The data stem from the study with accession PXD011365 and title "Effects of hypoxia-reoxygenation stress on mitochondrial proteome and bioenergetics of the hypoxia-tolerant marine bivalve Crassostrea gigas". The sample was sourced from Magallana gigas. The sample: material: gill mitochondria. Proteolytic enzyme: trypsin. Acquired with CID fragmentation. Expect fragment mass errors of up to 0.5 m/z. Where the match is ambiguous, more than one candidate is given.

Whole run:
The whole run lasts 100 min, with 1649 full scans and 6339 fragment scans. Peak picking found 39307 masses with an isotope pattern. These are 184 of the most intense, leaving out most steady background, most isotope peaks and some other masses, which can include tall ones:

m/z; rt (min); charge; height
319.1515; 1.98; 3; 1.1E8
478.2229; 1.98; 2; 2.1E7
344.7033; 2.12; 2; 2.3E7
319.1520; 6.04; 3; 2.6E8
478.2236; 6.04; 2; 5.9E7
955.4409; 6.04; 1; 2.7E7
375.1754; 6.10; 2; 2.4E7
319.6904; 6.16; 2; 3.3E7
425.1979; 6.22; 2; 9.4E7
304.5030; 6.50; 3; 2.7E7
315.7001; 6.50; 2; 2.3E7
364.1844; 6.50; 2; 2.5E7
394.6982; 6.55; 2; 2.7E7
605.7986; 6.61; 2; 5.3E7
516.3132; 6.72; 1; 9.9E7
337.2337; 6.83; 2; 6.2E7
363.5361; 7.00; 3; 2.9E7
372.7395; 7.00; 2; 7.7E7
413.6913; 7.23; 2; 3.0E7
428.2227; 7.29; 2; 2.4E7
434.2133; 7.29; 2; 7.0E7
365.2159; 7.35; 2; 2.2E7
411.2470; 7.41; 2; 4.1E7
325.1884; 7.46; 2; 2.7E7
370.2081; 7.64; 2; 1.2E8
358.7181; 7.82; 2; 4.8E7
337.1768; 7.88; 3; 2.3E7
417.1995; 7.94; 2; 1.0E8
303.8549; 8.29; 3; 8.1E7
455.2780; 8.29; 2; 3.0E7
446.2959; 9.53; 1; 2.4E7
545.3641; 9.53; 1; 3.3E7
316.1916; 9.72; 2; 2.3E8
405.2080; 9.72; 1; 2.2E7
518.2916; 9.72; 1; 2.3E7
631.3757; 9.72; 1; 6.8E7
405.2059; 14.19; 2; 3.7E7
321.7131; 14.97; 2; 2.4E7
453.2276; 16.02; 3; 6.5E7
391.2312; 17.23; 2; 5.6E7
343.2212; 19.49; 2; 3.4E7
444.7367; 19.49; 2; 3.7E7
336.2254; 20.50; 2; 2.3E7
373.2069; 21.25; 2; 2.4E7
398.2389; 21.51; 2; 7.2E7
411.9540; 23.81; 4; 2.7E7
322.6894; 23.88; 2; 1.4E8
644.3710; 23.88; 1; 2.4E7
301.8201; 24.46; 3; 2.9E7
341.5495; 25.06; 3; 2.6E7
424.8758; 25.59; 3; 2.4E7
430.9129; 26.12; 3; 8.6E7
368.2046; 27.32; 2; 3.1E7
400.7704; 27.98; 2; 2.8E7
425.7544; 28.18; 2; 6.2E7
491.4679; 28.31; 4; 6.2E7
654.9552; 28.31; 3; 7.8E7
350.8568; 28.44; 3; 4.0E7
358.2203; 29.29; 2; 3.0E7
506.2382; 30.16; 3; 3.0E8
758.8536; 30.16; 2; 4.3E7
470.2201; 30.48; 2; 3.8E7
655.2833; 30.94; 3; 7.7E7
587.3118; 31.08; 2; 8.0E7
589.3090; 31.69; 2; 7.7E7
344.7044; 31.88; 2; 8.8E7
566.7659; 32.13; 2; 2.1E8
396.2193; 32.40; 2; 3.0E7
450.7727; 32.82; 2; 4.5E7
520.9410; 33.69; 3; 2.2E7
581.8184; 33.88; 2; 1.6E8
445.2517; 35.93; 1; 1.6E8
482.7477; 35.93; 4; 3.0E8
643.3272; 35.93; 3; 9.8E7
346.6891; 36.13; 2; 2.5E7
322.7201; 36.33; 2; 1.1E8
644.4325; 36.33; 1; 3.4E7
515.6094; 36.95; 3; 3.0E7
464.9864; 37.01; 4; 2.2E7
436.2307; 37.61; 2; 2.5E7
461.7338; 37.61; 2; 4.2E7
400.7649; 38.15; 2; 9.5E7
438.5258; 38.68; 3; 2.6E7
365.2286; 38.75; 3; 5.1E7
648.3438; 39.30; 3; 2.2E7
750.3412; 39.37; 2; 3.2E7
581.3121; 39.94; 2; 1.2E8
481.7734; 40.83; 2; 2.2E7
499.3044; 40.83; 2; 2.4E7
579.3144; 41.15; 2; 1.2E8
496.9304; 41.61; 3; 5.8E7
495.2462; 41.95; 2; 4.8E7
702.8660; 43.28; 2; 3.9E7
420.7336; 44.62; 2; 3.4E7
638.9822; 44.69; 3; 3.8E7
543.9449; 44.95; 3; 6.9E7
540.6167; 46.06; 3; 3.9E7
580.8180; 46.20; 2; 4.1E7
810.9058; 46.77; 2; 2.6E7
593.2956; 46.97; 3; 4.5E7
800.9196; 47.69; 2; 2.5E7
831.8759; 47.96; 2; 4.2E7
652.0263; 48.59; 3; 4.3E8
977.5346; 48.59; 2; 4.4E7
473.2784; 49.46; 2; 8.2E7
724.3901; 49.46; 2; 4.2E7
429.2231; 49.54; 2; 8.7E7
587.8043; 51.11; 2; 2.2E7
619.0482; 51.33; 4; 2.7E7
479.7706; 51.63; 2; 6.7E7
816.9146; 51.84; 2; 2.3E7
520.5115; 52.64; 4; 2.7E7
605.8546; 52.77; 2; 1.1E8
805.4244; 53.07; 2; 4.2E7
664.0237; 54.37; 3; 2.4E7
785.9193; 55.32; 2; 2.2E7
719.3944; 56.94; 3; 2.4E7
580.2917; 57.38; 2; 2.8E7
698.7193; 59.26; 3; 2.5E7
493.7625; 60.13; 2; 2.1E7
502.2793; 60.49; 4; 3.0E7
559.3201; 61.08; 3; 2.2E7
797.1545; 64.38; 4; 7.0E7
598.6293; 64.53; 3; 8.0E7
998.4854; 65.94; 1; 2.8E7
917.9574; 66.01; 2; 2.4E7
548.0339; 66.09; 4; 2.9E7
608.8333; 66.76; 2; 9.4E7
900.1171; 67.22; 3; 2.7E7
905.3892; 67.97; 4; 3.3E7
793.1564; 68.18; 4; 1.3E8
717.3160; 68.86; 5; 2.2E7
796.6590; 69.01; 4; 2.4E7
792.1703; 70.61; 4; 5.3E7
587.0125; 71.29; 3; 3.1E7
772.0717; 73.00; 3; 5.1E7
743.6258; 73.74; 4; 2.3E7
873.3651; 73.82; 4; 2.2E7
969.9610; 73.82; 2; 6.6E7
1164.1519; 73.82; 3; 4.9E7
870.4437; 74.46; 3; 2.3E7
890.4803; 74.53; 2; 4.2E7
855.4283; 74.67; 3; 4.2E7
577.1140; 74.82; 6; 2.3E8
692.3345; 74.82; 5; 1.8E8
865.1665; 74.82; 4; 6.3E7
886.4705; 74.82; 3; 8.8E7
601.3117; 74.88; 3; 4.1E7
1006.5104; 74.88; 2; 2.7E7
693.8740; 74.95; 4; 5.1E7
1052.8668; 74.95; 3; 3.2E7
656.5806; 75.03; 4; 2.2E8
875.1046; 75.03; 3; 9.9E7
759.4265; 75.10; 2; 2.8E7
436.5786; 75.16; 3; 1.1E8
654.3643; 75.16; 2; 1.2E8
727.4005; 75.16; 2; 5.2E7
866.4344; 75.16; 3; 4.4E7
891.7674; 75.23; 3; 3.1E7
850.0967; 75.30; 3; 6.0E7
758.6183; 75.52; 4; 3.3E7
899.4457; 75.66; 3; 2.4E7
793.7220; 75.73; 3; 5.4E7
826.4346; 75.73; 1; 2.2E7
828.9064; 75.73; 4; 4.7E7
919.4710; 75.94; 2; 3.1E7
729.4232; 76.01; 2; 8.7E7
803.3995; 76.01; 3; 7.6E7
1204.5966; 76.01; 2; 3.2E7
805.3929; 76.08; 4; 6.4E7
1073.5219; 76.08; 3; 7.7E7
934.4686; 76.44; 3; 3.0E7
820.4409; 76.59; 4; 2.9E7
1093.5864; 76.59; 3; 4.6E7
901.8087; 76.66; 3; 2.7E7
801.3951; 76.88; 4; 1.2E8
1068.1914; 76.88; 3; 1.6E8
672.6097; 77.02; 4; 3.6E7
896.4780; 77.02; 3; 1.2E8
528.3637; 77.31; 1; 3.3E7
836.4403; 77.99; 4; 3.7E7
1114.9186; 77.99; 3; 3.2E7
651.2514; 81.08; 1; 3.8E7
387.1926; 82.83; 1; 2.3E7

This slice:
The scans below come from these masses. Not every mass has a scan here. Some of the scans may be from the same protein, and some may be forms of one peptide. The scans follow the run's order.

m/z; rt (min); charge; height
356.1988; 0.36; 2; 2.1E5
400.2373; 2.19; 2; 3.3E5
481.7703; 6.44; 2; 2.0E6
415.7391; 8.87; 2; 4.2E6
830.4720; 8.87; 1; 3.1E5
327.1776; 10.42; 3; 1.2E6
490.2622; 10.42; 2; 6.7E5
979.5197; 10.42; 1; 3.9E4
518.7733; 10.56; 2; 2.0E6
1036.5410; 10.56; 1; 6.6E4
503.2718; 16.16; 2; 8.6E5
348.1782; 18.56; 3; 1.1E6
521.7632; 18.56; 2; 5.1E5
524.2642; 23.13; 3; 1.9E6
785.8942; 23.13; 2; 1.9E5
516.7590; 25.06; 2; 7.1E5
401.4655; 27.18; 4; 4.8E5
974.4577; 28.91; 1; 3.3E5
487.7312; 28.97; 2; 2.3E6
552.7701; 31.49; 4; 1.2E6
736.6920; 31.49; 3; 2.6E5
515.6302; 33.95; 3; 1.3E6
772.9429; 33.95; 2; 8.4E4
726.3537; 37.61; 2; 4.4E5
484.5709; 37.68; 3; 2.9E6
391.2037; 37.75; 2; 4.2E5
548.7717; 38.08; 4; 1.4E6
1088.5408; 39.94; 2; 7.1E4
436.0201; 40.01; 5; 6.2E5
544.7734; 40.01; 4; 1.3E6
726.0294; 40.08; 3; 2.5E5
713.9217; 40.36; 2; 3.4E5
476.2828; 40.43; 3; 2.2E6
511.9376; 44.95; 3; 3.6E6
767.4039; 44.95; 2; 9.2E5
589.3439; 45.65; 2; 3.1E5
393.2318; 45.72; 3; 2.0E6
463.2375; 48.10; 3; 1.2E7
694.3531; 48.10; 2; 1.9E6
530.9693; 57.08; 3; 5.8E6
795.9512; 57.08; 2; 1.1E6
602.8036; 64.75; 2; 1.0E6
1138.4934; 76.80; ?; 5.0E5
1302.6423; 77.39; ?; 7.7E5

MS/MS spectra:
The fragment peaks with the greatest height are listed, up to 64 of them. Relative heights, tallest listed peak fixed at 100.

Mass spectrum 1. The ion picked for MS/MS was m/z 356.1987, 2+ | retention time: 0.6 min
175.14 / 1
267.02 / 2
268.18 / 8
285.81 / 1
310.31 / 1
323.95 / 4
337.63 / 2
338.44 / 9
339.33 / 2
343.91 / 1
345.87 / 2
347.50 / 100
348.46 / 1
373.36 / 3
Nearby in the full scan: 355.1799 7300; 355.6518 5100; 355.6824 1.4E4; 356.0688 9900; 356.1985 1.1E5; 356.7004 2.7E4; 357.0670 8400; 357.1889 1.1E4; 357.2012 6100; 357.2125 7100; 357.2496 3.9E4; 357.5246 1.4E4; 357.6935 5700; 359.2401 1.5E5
What it could be: none found

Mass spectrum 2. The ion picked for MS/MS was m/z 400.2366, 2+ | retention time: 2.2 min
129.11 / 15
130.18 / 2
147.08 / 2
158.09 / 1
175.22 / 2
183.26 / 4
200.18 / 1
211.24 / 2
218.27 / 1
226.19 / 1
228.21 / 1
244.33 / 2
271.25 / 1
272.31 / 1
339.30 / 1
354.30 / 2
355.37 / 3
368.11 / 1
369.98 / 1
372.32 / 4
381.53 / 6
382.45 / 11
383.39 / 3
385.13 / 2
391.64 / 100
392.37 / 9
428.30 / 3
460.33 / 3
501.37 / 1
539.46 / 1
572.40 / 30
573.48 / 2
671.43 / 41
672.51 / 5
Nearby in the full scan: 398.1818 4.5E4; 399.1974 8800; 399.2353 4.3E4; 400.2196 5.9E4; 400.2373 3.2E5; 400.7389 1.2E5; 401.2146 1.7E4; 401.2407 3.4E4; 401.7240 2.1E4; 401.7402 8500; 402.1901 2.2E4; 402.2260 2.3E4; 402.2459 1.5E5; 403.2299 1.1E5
What it could be:
1) KVAEQPK 0.99
Protein: Thymidine phosphorylase (A0A8W8J1Q4, Magallana gigas)
Peak annotations: y1-H2O = 129.11; y1 = 147.08; y2 = 244.33; y3-NH3 = 355.37; y3 = 372.32; prec-H2O^2+ = 391.64; b4 = 428.30; y5 = 572.40; y5 13C = 573.48; y6 = 671.43; y6 13C = 672.51

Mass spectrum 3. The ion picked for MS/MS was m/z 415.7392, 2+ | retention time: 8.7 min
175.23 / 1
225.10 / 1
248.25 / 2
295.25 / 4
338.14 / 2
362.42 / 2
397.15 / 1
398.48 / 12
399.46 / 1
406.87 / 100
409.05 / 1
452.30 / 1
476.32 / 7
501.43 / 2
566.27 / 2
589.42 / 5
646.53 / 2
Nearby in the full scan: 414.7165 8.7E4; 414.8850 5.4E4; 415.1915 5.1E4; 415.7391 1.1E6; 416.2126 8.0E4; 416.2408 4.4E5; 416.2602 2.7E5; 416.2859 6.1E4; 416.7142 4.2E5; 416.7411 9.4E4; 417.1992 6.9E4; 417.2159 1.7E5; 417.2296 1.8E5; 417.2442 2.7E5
What it could be:
1) QILNNTK 0.90
Protein: ATP-dependent (S)-NAD(P)H-hydrate dehydratase (A0A8W8LG65, Magallana gigas)
Peak annotations: y2 = 248.25; y5^2+ = 295.25; y3 = 362.42; prec-H2O^2+ = 406.87; y4 = 476.32; y5 = 589.42

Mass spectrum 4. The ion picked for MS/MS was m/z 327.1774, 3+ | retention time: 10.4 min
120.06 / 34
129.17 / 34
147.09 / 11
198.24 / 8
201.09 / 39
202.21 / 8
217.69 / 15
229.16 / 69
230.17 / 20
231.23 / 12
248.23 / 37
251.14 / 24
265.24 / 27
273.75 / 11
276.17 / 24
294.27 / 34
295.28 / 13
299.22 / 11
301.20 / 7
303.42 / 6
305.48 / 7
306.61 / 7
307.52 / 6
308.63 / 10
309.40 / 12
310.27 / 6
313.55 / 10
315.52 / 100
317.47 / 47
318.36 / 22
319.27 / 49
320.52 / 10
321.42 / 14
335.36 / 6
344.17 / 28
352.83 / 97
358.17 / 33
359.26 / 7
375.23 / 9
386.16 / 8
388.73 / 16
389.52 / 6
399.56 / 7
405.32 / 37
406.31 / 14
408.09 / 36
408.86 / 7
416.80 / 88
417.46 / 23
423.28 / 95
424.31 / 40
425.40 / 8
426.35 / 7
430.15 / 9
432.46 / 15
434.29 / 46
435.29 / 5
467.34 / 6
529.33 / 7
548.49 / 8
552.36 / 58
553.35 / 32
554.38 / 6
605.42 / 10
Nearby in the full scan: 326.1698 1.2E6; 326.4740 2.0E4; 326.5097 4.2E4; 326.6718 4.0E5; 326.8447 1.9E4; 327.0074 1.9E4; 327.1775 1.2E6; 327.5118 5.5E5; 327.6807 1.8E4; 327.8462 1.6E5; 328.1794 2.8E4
What it could be:
1) FKVGNDATK 0.99
Protein: Histone H1.2 (CGI_10024853, K1QQV0, Magallana gigas)
Peak annotations: imm. F = 120.06; y1-H2O = 129.17; y1 = 147.09; y4^2+ = 217.69; y2 = 248.23; b5^2+ = 273.75; b2 = 276.17; y3-H2O = 301.20; y6^2+ = 303.42; y3 = 319.27; prec-H2O^3+ = 321.42; y7^2+ = 352.83; b3 = 375.23; y8^2+ = 416.80; b4 = 432.46; y4 = 434.29; y4 13C = 435.29; b5-NH3 = 529.33; y5 = 548.49; y6 = 605.42

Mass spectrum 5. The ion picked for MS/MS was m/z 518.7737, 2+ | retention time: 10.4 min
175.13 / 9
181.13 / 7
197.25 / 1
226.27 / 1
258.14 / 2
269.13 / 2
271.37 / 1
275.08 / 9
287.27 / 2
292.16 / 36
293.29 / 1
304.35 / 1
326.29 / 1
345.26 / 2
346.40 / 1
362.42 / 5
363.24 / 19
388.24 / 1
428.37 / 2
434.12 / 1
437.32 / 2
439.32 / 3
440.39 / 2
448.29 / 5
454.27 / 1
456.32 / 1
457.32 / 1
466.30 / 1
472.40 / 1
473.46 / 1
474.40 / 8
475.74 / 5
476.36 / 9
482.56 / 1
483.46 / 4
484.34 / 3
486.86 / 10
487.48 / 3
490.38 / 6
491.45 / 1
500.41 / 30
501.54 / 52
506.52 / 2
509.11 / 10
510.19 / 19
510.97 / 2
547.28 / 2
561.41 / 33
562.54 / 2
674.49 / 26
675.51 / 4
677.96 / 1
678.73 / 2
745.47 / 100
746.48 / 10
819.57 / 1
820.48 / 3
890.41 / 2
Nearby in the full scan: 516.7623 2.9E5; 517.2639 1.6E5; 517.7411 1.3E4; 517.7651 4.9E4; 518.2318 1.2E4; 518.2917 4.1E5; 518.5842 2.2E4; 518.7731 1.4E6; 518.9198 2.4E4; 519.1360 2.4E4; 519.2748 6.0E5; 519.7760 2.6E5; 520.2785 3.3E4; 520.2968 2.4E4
What it could be:
1) YQAIAQNTK 0.99
Protein: Band 7 domain-containing protein (A0A8W8J6N8, Magallana gigas)
Peak annotations: b2-NH3 = 275.08; b2 = 292.16; y3 = 362.42; b3 = 363.24; y8-H2O^2+ = 428.37; a4 = 448.29; b4 = 476.36; y4 = 490.38; y4 13C = 491.45; prec-H2O^2+ = 510.19; b5 = 547.28; y5 = 561.41; y5 13C = 562.54; y6 = 674.49; y7 = 745.47; y7 13C = 746.48

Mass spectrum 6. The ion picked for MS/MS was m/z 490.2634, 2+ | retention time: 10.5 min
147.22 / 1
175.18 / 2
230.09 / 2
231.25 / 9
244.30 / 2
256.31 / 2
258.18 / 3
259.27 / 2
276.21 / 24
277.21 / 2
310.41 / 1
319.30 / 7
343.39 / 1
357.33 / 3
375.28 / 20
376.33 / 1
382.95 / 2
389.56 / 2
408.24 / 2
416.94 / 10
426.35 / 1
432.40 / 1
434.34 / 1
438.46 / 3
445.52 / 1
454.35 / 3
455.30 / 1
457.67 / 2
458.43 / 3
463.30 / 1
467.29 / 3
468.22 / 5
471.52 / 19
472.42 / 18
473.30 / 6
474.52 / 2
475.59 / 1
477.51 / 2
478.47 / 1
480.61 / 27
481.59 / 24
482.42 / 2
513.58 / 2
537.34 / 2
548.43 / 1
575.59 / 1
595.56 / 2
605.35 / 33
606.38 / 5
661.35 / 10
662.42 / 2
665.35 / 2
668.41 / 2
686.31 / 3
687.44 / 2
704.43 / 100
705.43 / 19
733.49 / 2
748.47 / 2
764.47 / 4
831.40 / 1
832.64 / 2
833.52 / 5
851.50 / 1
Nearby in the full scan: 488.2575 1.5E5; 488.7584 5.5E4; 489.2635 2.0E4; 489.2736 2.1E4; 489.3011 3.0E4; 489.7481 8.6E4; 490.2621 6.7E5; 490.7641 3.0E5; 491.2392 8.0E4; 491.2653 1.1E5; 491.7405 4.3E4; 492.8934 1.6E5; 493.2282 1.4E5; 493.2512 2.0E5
The same neutral mass as scan 4, at another charge and at about the same time. Shared peaks include that scan's b2, b3, y3, y6 and y8^2+.
What it could be:
1) FKVGNDATK 0.99
Protein: Histone H1.2 (CGI_10024853, K1QQV0, Magallana gigas)
Peak annotations: y2-NH3 = 231.25; b2-H2O = 258.18; b2 = 276.21; y3 = 319.30; b3-H2O = 357.33; b3 = 375.28; b3 13C = 376.33; y8^2+ = 416.94; y6 = 605.35; y6 13C = 606.38; b6 = 661.35; b6 13C = 662.42; y7-H2O = 686.31; y7 = 704.43; y7 13C = 705.43; y8 = 832.64; b8 = 833.52

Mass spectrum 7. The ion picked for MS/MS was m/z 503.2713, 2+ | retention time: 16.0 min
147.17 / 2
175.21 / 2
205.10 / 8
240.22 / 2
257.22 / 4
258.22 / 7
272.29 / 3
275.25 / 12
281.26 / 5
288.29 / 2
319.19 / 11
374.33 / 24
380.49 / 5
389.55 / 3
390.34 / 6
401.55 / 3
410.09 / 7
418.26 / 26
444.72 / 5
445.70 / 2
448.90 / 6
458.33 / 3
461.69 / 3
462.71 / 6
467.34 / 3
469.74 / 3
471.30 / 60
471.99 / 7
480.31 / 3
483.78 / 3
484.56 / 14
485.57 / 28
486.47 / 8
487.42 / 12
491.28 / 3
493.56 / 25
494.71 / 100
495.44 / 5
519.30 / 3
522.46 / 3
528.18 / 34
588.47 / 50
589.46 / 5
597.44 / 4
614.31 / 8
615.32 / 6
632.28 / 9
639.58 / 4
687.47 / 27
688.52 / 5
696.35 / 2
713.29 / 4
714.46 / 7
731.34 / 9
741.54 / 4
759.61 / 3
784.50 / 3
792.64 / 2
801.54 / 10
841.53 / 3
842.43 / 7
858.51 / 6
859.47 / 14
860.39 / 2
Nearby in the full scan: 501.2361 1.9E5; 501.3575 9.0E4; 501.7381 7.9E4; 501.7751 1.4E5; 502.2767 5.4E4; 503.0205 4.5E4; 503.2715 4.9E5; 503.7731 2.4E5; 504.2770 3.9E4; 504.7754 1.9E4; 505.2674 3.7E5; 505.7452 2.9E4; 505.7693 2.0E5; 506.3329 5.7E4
What it could be:
1) M[+15.9949]GNVTIVQK 0.99
Protein: ATP-dependent (S)-NAD(P)H-hydrate dehydratase (A0A8W8LG65, Magallana gigas)
Peak annotations: y1 = 147.17; b2 = 205.10; y2-H2O = 257.22; y2-NH3 = 258.22; y2 = 275.25; b3 = 319.19; y3 = 374.33; b4 = 418.26; y4 = 487.42; a5 = 491.28; prec-H2O^2+ = 494.71; b5 = 519.30; y5 = 588.47; y5 13C = 589.46; b6-H2O = 614.31; b6 = 632.28; y6 = 687.47; y6 13C = 688.52; b7-NH3 = 714.46; b7 = 731.34; y7-NH3 = 784.50; y7 = 801.54; b8-NH3 = 842.43; y8 = 858.51; b8 = 859.47; b8 13C = 860.39

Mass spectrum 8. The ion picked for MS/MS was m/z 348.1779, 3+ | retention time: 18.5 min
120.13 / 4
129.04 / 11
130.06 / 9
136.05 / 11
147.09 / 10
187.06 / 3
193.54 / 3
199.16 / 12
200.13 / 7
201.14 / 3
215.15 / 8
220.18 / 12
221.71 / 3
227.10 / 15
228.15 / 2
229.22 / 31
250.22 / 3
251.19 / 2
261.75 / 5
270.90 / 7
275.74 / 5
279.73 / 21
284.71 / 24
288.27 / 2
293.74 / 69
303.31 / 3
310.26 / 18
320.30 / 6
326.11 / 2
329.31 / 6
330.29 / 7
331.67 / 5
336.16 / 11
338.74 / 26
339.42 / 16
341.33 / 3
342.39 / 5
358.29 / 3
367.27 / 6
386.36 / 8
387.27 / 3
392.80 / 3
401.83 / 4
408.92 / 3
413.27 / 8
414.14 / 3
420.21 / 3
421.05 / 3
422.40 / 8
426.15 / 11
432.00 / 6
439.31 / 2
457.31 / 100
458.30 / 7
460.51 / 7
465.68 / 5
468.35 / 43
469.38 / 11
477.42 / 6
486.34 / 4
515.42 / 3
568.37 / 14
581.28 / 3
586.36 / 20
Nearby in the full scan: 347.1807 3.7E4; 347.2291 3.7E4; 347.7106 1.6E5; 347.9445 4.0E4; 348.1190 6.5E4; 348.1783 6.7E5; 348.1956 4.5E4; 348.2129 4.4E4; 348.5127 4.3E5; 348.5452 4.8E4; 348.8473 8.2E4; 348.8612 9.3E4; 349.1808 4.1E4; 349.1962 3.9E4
What it could be:
1) AKADAEFYK 0.99
Protein: Band 7 domain-containing protein (A0A8W8J6N8, Magallana gigas)
Peak annotations: imm. F = 120.13; imm. Y = 136.05; y1 = 147.09; b5^2+ = 229.22; b6-H2O^2+ or y4-H2O^2+ = 284.71; y4^2+ or b6^2+ = 293.74; y2 = 310.26; b4 = 386.36; y7^2+ = 422.40; y3 or b5 = 457.31; y8^2+ = 486.34; b6-H2O or y4-H2O = 568.37; y4 or b6 = 586.36

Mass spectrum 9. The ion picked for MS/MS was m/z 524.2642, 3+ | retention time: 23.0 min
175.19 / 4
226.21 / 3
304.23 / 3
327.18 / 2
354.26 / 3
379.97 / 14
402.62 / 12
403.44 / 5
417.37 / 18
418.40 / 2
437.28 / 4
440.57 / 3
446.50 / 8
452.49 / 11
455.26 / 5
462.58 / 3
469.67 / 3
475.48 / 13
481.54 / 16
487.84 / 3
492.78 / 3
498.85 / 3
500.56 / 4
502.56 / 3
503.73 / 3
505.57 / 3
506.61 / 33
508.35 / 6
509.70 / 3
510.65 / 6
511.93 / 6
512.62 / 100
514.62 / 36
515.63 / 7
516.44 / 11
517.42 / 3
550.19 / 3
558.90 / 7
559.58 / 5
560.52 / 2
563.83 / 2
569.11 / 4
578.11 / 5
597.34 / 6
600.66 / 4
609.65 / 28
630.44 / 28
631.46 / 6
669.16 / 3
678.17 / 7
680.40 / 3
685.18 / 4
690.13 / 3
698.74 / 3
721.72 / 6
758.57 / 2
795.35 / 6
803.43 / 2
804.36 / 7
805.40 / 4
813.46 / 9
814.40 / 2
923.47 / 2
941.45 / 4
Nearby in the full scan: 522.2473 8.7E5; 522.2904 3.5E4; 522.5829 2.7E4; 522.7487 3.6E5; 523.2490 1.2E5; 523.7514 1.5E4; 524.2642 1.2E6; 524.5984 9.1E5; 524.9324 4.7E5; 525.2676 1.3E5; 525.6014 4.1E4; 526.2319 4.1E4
What it could be:
1) [+42.0106]-SSHTAATDKNVLER 0.99
Protein: a variant or close relative of Glutamine synthetase (CGI_10015426, K1R0H0, Magallana gigas)
Peak annotations: y1 = 175.19; y2 = 304.23; b3 = 354.26; y6^2+ or b11-H2O^3+ = 379.97; y3 = 417.37; y3 13C = 418.40; y12^3+ = 452.49; b4 = 455.26; y13-H2O^3+ = 475.48; y13^3+ = 481.54; y8^2+ = 487.84; b5-H2O = 508.35; y9-H2O^2+ = 514.62; y4 = 516.44; y4 13C = 517.42; y10^2+ = 558.90; b6 = 597.34; y11^2+ = 609.65; y5 = 630.44; y5 13C = 631.46; b7-H2O = 680.40; y6 = 758.57; b8 = 813.46; b8 13C = 814.40; b9 = 941.45

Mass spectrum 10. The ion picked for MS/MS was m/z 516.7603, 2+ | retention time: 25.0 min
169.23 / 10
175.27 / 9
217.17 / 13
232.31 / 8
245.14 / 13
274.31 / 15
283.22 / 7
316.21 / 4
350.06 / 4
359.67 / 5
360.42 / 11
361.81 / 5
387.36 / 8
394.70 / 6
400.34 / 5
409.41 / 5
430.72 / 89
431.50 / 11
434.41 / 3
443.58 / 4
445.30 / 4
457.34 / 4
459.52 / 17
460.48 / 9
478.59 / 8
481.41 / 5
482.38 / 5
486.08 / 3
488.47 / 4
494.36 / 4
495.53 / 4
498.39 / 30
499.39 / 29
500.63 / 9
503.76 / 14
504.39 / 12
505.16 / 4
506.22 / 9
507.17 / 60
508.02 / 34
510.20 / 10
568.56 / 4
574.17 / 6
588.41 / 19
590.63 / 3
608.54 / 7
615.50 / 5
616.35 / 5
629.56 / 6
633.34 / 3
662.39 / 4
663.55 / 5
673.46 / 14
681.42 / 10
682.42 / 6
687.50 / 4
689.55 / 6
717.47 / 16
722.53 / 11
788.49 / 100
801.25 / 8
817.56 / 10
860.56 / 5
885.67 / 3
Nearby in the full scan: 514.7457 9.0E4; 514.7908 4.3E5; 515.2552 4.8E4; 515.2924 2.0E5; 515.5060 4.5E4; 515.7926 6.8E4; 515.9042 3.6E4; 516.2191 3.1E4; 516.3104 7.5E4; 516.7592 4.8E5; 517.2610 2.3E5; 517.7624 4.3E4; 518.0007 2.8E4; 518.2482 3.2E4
What it could be:
1) LMAEEVQGR 0.99
Protein: Small ribosomal subunit protein eS1 (A0A8W8MQ51, Magallana gigas)
Peak annotations: y1 = 175.27; a2 = 217.17; y2 = 232.31; b2 = 245.14; b3 = 316.21; y3 = 360.42; b4 = 445.30; y4 = 459.52; y5 = 588.41; b6 = 673.46; y6 = 717.47; y7 = 788.49

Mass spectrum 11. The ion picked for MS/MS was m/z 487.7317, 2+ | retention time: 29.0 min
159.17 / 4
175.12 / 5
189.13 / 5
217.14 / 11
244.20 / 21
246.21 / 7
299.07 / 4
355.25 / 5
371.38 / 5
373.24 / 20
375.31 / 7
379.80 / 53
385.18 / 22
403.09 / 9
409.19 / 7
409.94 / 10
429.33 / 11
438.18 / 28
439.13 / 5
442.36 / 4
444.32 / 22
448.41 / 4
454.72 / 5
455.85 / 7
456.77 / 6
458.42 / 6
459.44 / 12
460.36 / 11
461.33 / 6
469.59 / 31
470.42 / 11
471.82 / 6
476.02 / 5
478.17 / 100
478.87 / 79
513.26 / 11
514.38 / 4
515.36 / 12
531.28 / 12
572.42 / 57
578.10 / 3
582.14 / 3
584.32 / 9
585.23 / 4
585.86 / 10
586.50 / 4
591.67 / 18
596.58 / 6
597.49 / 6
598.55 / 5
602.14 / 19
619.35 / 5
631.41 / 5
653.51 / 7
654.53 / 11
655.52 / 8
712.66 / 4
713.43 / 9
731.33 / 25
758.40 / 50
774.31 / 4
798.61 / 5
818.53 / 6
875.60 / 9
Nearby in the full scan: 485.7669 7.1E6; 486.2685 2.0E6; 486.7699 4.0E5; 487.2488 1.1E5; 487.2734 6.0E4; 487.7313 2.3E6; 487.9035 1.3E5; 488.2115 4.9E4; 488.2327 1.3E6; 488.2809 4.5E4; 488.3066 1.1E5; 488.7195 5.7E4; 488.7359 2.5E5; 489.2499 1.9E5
What it could be:
1) DTWGAAEPK 0.99
Protein: Peptidoglycan recognition protein (CGI_10009905, K1RK66, Magallana gigas)
Peak annotations: imm. W = 159.17; a2 = 189.13; b2 = 217.14; y2 = 244.20; y3-H2O = 355.25; y3 = 373.24; a3 = 375.31; y7^2+ = 379.80; b3-H2O = 385.18; b3 = 403.09; y4 = 444.32; prec-H2O^2+ = 478.87; b5-H2O = 513.26; b5-H2O 13C = 514.38; y5 = 515.36; b5 = 531.28; y6 = 572.42; b6-H2O = 584.32; b6-H2O 13C = 585.23; b7-H2O = 713.43; b7 = 731.33; y7 = 758.40

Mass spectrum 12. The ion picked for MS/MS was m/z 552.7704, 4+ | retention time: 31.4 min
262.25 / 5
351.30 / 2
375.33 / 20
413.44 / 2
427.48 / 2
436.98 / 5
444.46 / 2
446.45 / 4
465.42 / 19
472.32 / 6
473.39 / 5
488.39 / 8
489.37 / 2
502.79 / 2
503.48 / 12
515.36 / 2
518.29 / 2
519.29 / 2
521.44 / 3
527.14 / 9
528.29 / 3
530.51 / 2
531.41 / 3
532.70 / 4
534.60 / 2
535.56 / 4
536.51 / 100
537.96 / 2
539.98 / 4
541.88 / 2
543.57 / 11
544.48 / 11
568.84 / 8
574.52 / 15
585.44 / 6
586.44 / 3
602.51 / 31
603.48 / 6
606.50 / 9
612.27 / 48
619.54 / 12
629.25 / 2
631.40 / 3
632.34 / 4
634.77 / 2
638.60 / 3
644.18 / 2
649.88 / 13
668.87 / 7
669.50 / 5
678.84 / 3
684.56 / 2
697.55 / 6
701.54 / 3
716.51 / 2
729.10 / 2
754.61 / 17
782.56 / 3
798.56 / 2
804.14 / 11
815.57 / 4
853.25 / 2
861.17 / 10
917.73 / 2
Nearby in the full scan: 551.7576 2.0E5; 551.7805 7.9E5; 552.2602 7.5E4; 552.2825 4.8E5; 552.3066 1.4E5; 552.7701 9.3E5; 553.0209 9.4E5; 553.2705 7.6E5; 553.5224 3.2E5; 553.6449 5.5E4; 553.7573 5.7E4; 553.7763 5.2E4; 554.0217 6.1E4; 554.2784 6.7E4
What it could be:
1) M[+15.9949]VGHKPHGDDM[+15.9949]VGNVNILSR 0.98
Protein: ATP-dependent (S)-NAD(P)H-hydrate dehydratase (A0A8W8LG65, Magallana gigas)
Peak annotations: y2 = 262.25; y3 = 375.33; b13^3+ = 465.42; y4 = 488.39; y4 13C = 489.37; b14^3+ = 503.48; b15^3+ = 536.51; b16^3+ = 574.52; y5-NH3 = 585.44; y5 = 602.51; y5 13C = 603.48; b17^3+ = 612.27; b11^2+ = 619.54; b18^3+ = 649.88; b12^2+ = 668.87; b13^2+ = 697.55; y6 = 701.54; b14^2+ = 754.61; y7-NH3 = 798.56; b15^2+ = 804.14; y7 = 815.57; b16^2+ = 861.17

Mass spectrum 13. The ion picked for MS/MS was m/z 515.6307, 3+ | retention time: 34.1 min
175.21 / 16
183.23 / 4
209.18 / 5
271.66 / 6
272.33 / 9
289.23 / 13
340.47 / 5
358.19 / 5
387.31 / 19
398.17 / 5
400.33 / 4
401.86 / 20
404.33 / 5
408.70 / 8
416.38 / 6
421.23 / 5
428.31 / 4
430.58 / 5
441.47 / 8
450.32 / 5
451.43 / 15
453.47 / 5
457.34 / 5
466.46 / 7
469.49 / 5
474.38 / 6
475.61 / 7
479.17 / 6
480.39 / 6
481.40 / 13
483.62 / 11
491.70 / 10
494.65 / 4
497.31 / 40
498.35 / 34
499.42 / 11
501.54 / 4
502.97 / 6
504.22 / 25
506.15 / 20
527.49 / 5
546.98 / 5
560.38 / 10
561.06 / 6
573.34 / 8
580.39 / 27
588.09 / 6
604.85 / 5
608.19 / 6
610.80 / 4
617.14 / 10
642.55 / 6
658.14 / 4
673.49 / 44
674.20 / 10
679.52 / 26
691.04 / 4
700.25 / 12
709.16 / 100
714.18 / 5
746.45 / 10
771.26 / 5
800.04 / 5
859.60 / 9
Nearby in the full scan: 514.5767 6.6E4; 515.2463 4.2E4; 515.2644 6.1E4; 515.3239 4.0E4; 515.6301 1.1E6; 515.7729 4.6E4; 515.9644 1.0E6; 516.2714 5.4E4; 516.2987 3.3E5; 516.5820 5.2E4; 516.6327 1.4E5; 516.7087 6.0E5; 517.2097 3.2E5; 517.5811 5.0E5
What it could be:
1) KAILTPNKVEFER 0.99
Protein: ATP-dependent (S)-NAD(P)H-hydrate dehydratase (A0A8W8LG65, Magallana gigas)
Peak annotations: y1 = 175.21; b2-NH3 = 183.23; y6^2+ = 404.33; y3 = 451.43; b9^2+ = 483.62; b5 = 527.49; y9^2+ = 560.38; y4 = 580.39; y10^2+ = 617.14; y11^2+ = 673.49; y5 = 679.52; y12-H2O^2+ = 700.25; y12^2+ = 709.16

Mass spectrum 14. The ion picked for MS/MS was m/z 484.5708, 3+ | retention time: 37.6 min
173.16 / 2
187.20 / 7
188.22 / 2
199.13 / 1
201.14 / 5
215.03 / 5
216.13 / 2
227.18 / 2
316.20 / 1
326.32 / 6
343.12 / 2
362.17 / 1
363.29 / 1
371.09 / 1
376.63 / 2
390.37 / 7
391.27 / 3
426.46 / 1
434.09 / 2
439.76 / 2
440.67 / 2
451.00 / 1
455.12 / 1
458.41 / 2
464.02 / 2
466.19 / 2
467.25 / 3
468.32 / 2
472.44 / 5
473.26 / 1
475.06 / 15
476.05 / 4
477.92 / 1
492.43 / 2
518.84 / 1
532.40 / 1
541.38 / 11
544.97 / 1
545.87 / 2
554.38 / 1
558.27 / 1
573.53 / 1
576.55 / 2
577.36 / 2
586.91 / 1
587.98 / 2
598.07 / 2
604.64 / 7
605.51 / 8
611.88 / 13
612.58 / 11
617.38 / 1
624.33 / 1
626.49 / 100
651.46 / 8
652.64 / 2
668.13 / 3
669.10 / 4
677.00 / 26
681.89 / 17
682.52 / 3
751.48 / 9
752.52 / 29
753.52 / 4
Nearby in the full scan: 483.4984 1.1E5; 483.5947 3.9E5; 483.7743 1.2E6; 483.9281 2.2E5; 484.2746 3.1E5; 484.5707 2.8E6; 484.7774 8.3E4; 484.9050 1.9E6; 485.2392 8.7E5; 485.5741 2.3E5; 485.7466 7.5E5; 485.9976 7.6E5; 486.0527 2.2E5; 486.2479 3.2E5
What it could be:
1) VTGIDWEPQHNR 0.99
Protein: Actin-related protein 2/3 complex subunit (A0A8W8JBS8, Magallana gigas)
Peak annotations: b2 = 201.14; y5^2+ = 326.32; y7-H2O^2+ or y7-NH3^2+ = 475.06; y8^2+ = 541.38; y9^2+ = 598.07; y10^2+ = 626.49; y5 = 651.46; y5 13C = 652.64; y11^2+ = 677.00

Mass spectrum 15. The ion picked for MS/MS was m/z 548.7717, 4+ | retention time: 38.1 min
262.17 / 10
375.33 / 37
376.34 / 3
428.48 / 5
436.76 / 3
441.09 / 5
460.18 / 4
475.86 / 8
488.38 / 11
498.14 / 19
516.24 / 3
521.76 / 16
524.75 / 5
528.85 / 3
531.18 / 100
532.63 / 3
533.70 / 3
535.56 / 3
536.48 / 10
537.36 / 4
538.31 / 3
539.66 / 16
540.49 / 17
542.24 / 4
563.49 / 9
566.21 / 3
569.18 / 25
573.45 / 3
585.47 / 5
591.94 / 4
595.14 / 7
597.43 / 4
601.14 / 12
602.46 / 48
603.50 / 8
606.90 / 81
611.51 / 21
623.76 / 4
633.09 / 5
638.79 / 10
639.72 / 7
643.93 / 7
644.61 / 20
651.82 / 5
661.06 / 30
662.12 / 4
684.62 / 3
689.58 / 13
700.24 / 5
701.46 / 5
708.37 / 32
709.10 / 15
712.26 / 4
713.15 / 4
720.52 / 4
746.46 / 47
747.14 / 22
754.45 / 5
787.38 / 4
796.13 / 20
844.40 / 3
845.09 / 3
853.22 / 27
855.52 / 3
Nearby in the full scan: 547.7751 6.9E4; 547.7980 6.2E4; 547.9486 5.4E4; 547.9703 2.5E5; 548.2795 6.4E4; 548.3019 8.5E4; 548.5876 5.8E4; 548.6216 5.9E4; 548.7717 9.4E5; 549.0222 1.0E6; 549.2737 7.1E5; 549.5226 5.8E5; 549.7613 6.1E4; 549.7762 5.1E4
Compared with scan 12, this peptide measures about 15.99 Da lighter. Recurring here: scan 12's y2, y3, y4 and y5. Moved by the same mass, divided by the ion's charge: scan 12's b11^2+ to 611.51, b12^2+ to 661.06, b13^2+ to 689.58, b14^2+ to 746.46, b14^3+ to 498.14.
What it could be:
1) MVGHKPHGDDM[+15.9949]VGNVNILSR 0.55
2) M[+15.9949]VGHKPHGDDMVGNVNILSR 0.45
The doubt is over which residue is modified.
Protein: ATP-dependent (S)-NAD(P)H-hydrate dehydratase (A0A8W8LG65, Magallana gigas)
Peak annotations for the leading candidate: y2 = 262.17; y3 = 375.33; y3 13C = 376.34; y4 = 488.38; b14^3+ = 498.14; b15^3+ = 531.18; b16^3+ = 569.18; y5 = 602.46; y5 13C = 603.50; b17^3+ = 606.90; b11^2+ = 611.51; b18^3+ = 644.61; b12^2+ = 661.06; b13^2+ = 689.58; b14^2+ = 746.46; b15^2+ = 796.13; b16^2+ = 853.22

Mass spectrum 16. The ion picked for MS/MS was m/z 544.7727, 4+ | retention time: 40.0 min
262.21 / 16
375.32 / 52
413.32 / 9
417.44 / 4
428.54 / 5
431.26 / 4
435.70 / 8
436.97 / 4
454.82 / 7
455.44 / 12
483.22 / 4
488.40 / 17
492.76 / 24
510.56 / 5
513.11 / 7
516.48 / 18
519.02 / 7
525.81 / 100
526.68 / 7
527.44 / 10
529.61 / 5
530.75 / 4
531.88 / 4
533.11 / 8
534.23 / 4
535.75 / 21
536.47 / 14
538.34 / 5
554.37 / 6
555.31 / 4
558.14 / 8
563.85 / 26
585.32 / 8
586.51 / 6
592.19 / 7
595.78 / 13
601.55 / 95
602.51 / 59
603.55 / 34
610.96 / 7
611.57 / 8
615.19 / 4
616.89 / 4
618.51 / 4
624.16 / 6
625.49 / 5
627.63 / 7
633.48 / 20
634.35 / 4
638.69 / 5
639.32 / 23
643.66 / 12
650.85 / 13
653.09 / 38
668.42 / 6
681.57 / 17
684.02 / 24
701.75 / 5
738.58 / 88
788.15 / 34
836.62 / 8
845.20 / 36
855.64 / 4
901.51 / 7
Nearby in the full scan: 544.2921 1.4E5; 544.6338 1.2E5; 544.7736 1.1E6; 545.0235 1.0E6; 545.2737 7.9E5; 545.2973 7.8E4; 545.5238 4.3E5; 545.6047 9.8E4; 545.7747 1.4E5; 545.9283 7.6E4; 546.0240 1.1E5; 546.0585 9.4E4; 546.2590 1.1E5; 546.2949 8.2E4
Compared with scan 12, this peptide measures about 31.99 Da lighter. Shared peaks include scan 12's y2, y3 and y4. Moved by the same mass, divided by the ion's charge: that scan's b12^2+ to 653.09, b13^2+ to 681.57, b14^2+ to 738.58, b14^3+ to 492.76, b15^2+ to 788.15.
What it could be:
1) MVGHKPHGDDMVGNVNILSR 0.90
Protein: ATP-dependent (S)-NAD(P)H-hydrate dehydratase (A0A8W8LG65, Magallana gigas)
Peak annotations: y2 = 262.21; y3 = 375.32; y4 = 488.40; b14^3+ = 492.76; b15^3+ = 525.81; b16^3+ = 563.85; b17^3+ = 601.55; b18^3+ = 639.32; b12^2+ = 653.09; b13^2+ = 681.57; b14^2+ = 738.58; b15^2+ = 788.15; b16^2+ = 845.20; b17^2+ = 901.51

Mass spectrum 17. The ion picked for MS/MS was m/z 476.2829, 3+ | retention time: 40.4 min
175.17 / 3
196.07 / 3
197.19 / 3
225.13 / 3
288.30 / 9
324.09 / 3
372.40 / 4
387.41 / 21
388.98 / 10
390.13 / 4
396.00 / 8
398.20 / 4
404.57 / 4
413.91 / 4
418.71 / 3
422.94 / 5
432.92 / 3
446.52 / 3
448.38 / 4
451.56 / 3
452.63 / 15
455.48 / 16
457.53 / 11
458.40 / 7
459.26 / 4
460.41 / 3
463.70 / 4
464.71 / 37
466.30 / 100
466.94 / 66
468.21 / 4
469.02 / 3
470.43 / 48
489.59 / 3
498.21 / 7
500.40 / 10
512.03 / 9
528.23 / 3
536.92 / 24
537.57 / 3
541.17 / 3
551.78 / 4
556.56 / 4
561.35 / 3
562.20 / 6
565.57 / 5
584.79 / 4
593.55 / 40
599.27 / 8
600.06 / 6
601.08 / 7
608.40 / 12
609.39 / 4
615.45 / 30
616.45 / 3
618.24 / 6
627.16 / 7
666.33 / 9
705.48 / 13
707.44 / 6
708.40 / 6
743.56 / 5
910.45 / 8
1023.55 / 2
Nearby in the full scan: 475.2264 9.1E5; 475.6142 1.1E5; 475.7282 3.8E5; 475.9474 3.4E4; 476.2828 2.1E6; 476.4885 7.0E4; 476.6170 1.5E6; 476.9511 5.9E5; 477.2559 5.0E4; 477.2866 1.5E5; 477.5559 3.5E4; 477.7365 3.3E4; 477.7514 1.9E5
What it could be:
1) QILNNTKDIVLR 0.99
Protein: ATP-dependent (S)-NAD(P)H-hydrate dehydratase (A0A8W8LG65, Magallana gigas)
Peak annotations: y1 = 175.17; y2 = 288.30; y6^2+ = 372.40; y3 = 387.41; y10^3+ = 396.00; y7^2+ = 422.94; b8-H2O^2+ = 455.48; b8^2+ = 464.71; prec-H2O^3+ = 470.43; y4 = 500.40; b9-H2O^2+ = 512.03; y9^2+ = 536.92; y10^2+ = 593.55; y5 = 615.45; y5 13C = 616.45; b11^2+ = 627.16; b6-H2O = 666.33; y6 = 743.56

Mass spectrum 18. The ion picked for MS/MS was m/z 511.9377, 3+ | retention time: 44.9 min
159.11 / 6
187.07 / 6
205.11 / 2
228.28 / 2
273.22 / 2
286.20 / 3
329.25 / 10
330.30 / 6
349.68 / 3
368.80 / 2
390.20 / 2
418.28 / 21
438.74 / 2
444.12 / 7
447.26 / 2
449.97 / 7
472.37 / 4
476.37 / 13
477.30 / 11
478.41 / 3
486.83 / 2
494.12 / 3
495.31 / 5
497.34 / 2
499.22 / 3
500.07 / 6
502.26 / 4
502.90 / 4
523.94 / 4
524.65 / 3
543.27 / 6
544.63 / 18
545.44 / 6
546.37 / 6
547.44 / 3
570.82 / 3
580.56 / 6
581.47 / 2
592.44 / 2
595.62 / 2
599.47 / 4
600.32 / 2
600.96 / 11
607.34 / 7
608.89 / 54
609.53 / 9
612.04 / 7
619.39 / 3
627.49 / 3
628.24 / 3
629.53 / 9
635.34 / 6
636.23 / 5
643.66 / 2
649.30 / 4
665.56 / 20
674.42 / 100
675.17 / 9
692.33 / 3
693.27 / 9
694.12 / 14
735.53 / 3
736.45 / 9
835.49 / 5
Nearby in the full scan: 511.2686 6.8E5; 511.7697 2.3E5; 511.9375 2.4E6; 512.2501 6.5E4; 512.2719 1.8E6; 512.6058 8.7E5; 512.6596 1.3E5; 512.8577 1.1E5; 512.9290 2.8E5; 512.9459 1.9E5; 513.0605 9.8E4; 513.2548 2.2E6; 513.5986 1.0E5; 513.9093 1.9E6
What it could be:
1) FGIGAVIQDKDQSR 0.99
Protein: Thymidine phosphorylase (A0A8W8J1Q4, Magallana gigas)
Peak annotations: b2 = 205.11; y3 = 390.20; a5 = 418.28; y7^2+ = 438.74; y8^2+ = 495.31; y9^2+ = 544.63; y11^2+ = 608.89; y12^2+ = 665.56; y13^2+ = 694.12

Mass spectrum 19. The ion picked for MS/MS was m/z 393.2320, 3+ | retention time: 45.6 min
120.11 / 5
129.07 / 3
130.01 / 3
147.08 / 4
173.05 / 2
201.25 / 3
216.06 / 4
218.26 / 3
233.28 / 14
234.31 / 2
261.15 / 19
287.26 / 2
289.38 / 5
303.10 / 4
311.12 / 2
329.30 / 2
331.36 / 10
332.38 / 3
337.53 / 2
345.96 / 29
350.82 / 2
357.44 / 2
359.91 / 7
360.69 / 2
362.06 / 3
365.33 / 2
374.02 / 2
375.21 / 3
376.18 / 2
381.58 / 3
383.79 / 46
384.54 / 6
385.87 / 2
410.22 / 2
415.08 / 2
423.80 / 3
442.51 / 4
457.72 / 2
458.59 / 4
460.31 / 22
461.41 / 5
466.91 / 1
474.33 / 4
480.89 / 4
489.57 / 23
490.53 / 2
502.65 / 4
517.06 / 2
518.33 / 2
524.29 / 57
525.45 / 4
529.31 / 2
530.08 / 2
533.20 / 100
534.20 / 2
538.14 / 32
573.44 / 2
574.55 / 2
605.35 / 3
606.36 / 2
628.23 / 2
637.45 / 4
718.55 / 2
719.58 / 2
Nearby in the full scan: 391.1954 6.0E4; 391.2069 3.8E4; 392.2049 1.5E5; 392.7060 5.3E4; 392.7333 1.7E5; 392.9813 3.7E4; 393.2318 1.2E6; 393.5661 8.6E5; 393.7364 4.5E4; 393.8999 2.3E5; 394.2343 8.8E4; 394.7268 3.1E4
What it could be:
1) LSKEFLELAK 0.99
Protein: Band 7 domain-containing protein (A0A8W8J6N8, Magallana gigas)
Peak annotations: imm. F = 120.11; y1 = 147.08; y2 = 218.26; y5^2+ = 287.26; y3 = 331.36; b6^2+ = 359.91; y4 = 460.31; y4 13C = 461.41; y8^2+ = 489.57; y9^2+ = 533.20; b5 = 605.35

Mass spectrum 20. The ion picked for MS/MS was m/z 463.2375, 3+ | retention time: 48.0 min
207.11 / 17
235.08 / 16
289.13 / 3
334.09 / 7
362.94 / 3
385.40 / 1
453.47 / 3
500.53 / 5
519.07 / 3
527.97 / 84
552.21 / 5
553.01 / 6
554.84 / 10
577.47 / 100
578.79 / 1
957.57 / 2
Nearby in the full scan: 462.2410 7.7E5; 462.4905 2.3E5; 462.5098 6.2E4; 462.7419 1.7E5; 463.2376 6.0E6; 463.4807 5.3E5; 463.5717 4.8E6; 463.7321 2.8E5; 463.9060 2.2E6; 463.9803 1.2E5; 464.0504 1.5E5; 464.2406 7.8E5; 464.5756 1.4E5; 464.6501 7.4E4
What it could be:
1) SFVPPLSNDFHK 0.90
Protein: ATP-dependent (S)-NAD(P)H-hydrate dehydratase (A0A8W8LG65, Magallana gigas)
Peak annotations: a2 = 207.11; b2 = 235.08; b3 = 334.09; y9^2+ = 527.97; b10^2+ = 553.01; y10^2+ = 577.47

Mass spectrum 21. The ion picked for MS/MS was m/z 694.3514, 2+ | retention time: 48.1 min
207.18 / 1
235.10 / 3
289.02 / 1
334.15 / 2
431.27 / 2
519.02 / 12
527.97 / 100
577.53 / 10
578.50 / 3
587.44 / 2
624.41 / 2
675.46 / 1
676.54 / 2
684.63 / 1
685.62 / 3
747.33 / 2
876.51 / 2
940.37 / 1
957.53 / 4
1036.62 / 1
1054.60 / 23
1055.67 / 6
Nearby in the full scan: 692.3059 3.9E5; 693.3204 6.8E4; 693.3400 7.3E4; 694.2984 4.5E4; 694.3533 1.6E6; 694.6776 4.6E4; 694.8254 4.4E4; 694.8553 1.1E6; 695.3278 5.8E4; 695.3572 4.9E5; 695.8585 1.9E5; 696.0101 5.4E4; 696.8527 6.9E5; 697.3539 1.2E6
The same neutral mass as scan 20, in a different charge state and at about the same time. Shared peaks include that scan's b2, y9^2+ and y10^2+.
What it could be:
1) SFVPPLSNDFHK 0.99
Protein: ATP-dependent (S)-NAD(P)H-hydrate dehydratase (A0A8W8LG65, Magallana gigas)
Peak annotations: a2 = 207.18; b2 = 235.10; y9-H2O^2+ = 519.02; y9^2+ = 527.97; y10^2+ = 577.53; prec-H2O^2+ = 685.62; y9 = 1054.60; y9 13C = 1055.67

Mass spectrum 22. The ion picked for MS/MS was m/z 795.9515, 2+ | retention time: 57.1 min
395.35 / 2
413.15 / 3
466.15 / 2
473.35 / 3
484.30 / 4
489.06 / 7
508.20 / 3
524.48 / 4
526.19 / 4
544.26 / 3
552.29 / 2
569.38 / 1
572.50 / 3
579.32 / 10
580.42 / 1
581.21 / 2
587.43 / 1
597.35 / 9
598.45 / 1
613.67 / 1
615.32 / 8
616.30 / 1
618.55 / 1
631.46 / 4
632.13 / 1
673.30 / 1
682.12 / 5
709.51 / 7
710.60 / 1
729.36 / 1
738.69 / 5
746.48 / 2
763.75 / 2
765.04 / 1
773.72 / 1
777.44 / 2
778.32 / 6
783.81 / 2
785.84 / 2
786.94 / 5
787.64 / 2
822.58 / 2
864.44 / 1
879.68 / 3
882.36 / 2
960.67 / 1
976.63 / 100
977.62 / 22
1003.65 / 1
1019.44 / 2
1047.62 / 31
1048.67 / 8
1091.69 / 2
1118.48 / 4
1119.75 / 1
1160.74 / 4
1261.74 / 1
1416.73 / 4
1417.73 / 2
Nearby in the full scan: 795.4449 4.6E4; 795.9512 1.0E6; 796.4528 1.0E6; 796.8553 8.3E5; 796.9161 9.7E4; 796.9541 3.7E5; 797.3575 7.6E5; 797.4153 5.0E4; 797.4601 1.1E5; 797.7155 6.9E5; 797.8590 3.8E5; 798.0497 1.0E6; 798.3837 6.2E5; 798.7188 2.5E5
What it could be:
1) DLTTLAPGLHVQAVR 0.99
Protein: Band 7 domain-containing protein (A0A8W8J6N8, Magallana gigas)
Peak annotations: b4-H2O = 413.15; y4 = 473.35; y9^2+ = 489.06; y10^2+ = 524.48; b5-H2O = 526.19; b5 = 544.26; y5 = 572.50; b6-H2O = 597.35; b6-H2O 13C = 598.45; b6 = 615.32; b6 13C = 616.30; y12^2+ = 631.46; y13^2+ = 682.12; y6 = 709.51; y6 13C = 710.60; y14^2+ = 738.69; prec-H2O^2+ = 786.94; y7 = 822.58; y8 = 879.68; y9 = 976.63; y9 13C = 977.62; b10 = 1019.44; y10 = 1047.62; y10 13C = 1048.67; b11 = 1118.48; y11 = 1160.74; b14 = 1416.73; b14 13C = 1417.73

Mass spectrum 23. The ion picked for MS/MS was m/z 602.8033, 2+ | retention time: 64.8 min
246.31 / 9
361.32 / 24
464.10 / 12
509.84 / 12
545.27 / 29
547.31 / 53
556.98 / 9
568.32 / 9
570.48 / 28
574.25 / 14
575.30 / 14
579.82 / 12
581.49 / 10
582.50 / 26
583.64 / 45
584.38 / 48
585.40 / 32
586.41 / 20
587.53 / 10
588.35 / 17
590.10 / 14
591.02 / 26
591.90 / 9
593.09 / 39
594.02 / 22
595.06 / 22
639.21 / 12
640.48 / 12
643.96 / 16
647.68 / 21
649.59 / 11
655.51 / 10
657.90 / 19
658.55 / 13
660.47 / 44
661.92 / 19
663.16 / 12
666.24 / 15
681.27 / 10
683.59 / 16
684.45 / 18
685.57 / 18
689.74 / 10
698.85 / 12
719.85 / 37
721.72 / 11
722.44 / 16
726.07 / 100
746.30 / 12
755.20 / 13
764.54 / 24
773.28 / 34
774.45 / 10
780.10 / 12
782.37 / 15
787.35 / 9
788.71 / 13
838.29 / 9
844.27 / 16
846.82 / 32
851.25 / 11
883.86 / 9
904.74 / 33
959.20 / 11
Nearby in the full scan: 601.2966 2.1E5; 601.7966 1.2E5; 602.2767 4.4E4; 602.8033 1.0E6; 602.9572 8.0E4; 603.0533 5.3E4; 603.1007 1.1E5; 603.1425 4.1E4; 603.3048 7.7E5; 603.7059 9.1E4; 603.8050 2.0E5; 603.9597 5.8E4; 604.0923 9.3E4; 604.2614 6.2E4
What it could be:
1) DGQMIIWDVK 0.99
Protein: Actin-related protein 2/3 complex subunit (A0A8W8JBS8, Magallana gigas)
Peak annotations: y2 = 246.31; y3 = 361.32; b5 = 545.27; y4 = 547.31; y5 = 660.47; y6 = 773.28; y6 13C = 774.45; y7 = 904.74

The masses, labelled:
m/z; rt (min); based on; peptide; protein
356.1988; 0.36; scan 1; not assigned; -
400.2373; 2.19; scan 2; KVAEQPK; Thymidine phosphorylase (A0A8W8J1Q4)
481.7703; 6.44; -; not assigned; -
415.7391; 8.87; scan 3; QILNNTK; ATP-dependent (S)-NAD(P)H-hydrate dehydratase (A0A8W8LG65)
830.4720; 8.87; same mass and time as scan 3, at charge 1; QILNNTK; ATP-dependent (S)-NAD(P)H-hydrate dehydratase (A0A8W8LG65)
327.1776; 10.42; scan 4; FKVGNDATK; Histone H1.2 (K1QQV0)
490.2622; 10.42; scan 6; FKVGNDATK; Histone H1.2 (K1QQV0)
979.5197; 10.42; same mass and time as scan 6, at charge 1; FKVGNDATK; Histone H1.2 (K1QQV0)
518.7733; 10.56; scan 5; YQAIAQNTK; Band 7 domain-containing protein (A0A8W8J6N8)
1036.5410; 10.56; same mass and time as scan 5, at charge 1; YQAIAQNTK; Band 7 domain-containing protein (A0A8W8J6N8)
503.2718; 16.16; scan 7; M[+15.9949]GNVTIVQK; ATP-dependent (S)-NAD(P)H-hydrate dehydratase (A0A8W8LG65)
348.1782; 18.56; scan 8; AKADAEFYK; Band 7 domain-containing protein (A0A8W8J6N8)
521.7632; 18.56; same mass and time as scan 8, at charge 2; AKADAEFYK; Band 7 domain-containing protein (A0A8W8J6N8)
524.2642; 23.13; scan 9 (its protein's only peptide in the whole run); [+42.0106]-SSHTAATDKNVLER; a variant or close relative of Glutamine synthetase (K1R0H0) (rests on one peptide)
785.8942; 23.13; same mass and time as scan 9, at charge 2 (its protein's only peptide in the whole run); [+42.0106]-SSHTAATDKNVLER; a variant or close relative of Glutamine synthetase (K1R0H0) (rests on one peptide)
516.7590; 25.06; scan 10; LMAEEVQGR; Small ribosomal subunit protein eS1 (A0A8W8MQ51)
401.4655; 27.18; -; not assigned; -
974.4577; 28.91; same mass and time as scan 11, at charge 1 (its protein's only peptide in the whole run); DTWGAAEPK; Peptidoglycan recognition protein (K1RK66) (rests on one peptide)
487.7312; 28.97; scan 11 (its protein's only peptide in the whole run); DTWGAAEPK; Peptidoglycan recognition protein (K1RK66) (rests on one peptide)
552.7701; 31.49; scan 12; M[+15.9949]VGHKPHGDDM[+15.9949]VGNVNILSR; ATP-dependent (S)-NAD(P)H-hydrate dehydratase (A0A8W8LG65)
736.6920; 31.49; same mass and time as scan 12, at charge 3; M[+15.9949]VGHKPHGDDM[+15.9949]VGNVNILSR; ATP-dependent (S)-NAD(P)H-hydrate dehydratase (A0A8W8LG65)
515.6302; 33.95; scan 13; KAILTPNKVEFER; ATP-dependent (S)-NAD(P)H-hydrate dehydratase (A0A8W8LG65)
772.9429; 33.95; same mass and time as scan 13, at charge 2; KAILTPNKVEFER; ATP-dependent (S)-NAD(P)H-hydrate dehydratase (A0A8W8LG65)
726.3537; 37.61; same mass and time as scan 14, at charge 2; VTGIDWEPQHNR; Actin-related protein 2/3 complex subunit (A0A8W8JBS8)
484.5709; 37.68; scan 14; VTGIDWEPQHNR; Actin-related protein 2/3 complex subunit (A0A8W8JBS8)
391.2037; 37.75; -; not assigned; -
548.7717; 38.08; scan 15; MVGHKPHGDDM[+15.9949]VGNVNILSR (site uncertain); ATP-dependent (S)-NAD(P)H-hydrate dehydratase (A0A8W8LG65)
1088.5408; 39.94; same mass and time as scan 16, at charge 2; MVGHKPHGDDMVGNVNILSR; ATP-dependent (S)-NAD(P)H-hydrate dehydratase (A0A8W8LG65)
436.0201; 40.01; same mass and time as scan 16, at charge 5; MVGHKPHGDDMVGNVNILSR; ATP-dependent (S)-NAD(P)H-hydrate dehydratase (A0A8W8LG65)
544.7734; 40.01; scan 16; MVGHKPHGDDMVGNVNILSR; ATP-dependent (S)-NAD(P)H-hydrate dehydratase (A0A8W8LG65)
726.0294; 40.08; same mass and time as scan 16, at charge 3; MVGHKPHGDDMVGNVNILSR; ATP-dependent (S)-NAD(P)H-hydrate dehydratase (A0A8W8LG65)
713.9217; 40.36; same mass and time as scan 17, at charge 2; QILNNTKDIVLR; ATP-dependent (S)-NAD(P)H-hydrate dehydratase (A0A8W8LG65)
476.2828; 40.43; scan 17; QILNNTKDIVLR; ATP-dependent (S)-NAD(P)H-hydrate dehydratase (A0A8W8LG65)
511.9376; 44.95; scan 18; FGIGAVIQDKDQSR; Thymidine phosphorylase (A0A8W8J1Q4)
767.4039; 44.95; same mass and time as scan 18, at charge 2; FGIGAVIQDKDQSR; Thymidine phosphorylase (A0A8W8J1Q4)
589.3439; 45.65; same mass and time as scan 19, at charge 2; LSKEFLELAK; Band 7 domain-containing protein (A0A8W8J6N8)
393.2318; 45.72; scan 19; LSKEFLELAK; Band 7 domain-containing protein (A0A8W8J6N8)
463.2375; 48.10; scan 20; SFVPPLSNDFHK; ATP-dependent (S)-NAD(P)H-hydrate dehydratase (A0A8W8LG65)
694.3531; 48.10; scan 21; SFVPPLSNDFHK; ATP-dependent (S)-NAD(P)H-hydrate dehydratase (A0A8W8LG65)
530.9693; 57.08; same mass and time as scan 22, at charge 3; DLTTLAPGLHVQAVR; Band 7 domain-containing protein (A0A8W8J6N8)
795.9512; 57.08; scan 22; DLTTLAPGLHVQAVR; Band 7 domain-containing protein (A0A8W8J6N8)
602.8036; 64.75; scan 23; DGQMIIWDVK; Actin-related protein 2/3 complex subunit (A0A8W8JBS8)
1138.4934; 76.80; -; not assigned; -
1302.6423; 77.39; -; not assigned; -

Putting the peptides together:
- Scans 2 and 18: 2 peptides of Thymidine phosphorylase (A0A8W8J1Q4, Magallana gigas). These scans cover residues 193-199 and 207-220 of its 448 residues.
- Scans 3, 7, 12, 13, 15, 16, 17, 20 and 21: 6 peptides of ATP-dependent (S)-NAD(P)H-hydrate dehydratase (A0A8W8LG65, Magallana gigas). These scans cover residues 45-56, 145-156, 186-198, 203-222 and 224-232 of its 312 residues.
- Scans 5, 8, 19 and 22: 4 peptides of Band 7 domain-containing protein (A0A8W8J6N8, Magallana gigas). These scans cover residues 156-170, 257-265 and 277-295 of its 327 residues.
- Scans 14 and 23: 2 peptides of Actin-related protein 2/3 complex subunit (A0A8W8JBS8, Magallana gigas). These scans cover residues 55-66 and 347-356 of its 368 residues.